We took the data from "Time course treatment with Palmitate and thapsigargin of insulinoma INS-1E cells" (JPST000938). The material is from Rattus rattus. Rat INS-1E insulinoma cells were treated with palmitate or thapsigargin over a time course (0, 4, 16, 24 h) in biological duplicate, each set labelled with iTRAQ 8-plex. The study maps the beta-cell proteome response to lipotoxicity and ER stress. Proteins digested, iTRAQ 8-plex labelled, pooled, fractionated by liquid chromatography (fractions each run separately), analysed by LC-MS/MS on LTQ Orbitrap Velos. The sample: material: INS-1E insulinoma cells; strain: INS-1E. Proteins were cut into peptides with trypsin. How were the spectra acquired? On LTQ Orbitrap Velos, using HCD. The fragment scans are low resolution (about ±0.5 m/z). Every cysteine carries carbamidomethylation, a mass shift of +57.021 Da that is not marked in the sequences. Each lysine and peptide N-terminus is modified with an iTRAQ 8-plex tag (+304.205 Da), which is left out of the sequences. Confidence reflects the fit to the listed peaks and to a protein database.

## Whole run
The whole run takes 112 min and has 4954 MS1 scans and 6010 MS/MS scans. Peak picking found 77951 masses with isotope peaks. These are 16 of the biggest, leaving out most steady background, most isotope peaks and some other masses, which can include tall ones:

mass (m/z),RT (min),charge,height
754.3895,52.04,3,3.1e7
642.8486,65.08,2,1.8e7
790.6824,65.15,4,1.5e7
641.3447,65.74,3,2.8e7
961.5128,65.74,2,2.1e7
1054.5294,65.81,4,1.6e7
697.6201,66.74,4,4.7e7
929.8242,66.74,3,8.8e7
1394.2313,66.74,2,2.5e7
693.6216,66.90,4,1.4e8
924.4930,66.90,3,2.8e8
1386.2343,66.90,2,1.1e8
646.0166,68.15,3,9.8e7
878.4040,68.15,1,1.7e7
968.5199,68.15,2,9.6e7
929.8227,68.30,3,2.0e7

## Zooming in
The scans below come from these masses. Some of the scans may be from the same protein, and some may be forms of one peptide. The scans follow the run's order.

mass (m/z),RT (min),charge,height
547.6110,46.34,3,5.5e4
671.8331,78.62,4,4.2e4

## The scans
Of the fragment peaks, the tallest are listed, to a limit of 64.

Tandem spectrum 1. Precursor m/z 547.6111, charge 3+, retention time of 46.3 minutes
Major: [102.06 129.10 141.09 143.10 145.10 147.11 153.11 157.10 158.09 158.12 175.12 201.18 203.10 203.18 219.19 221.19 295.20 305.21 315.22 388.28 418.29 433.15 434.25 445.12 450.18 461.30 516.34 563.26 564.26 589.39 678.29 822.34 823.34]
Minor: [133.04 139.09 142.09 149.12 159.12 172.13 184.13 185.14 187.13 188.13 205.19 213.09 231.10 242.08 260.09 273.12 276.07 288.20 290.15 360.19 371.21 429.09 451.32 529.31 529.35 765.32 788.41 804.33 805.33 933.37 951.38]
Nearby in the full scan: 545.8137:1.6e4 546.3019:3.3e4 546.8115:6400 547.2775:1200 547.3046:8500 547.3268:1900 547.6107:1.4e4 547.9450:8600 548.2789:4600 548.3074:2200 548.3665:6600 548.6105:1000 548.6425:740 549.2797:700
First choice: RDNSM[Oxidation]QNRSGR (confidence 25%) or EEDGREAVEFR (confidence 15%) or another sequence or form (confidence 60%)
Protein: Tudor domain-containing protein 3 (Tdrd3, A0A8I6A6B7, Rattus norvegicus), if the peptide is right
Explained peaks under the best match: 157.10 y1-H2O | 158.12 y1-NH3 | 175.12 y1 | 295.20 y5++ | 433.15 y7++ or a1 | 461.30 b1 | 589.39 y5 | 951.38 y8

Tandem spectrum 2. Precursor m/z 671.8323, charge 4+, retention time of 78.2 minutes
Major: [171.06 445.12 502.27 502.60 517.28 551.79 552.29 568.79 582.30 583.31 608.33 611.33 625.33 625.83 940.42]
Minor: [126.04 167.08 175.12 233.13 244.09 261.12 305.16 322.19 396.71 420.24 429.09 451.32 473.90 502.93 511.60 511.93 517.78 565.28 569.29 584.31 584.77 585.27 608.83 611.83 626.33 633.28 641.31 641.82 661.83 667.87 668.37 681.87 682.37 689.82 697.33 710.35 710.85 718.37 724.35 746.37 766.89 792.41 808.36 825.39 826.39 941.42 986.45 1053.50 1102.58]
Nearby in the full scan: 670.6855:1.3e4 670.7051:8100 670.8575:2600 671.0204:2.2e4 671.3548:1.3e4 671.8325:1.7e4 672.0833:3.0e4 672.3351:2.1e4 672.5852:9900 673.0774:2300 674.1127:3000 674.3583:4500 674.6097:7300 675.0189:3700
First choice: MTRQSLWDLSETDVEDGEIR (confidence 40%) or another sequence or form (confidence 60%)
Protein: Delayed-rectifier potassium channel regulatory subunit KCNS2 (Kcns2, Q9ER26, Rattus norvegicus), if the peptide is right
Explained peaks: 175.12 y1 | 511.60 b6++ | 517.28 y9++ | 625.33 y11++ | 661.83 b8++ | 681.87 y12++ | 718.37 y6

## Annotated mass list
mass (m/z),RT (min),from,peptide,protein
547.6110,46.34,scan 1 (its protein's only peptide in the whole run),RDNSM[Oxidation]QNRSGR (only a guess),"Tdrd3, if the peptide is right (rests on one peptide)"
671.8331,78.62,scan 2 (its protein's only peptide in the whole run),MTRQSLWDLSETDVEDGEIR (only a guess),"Kcns2, if the peptide is right (rests on one peptide)"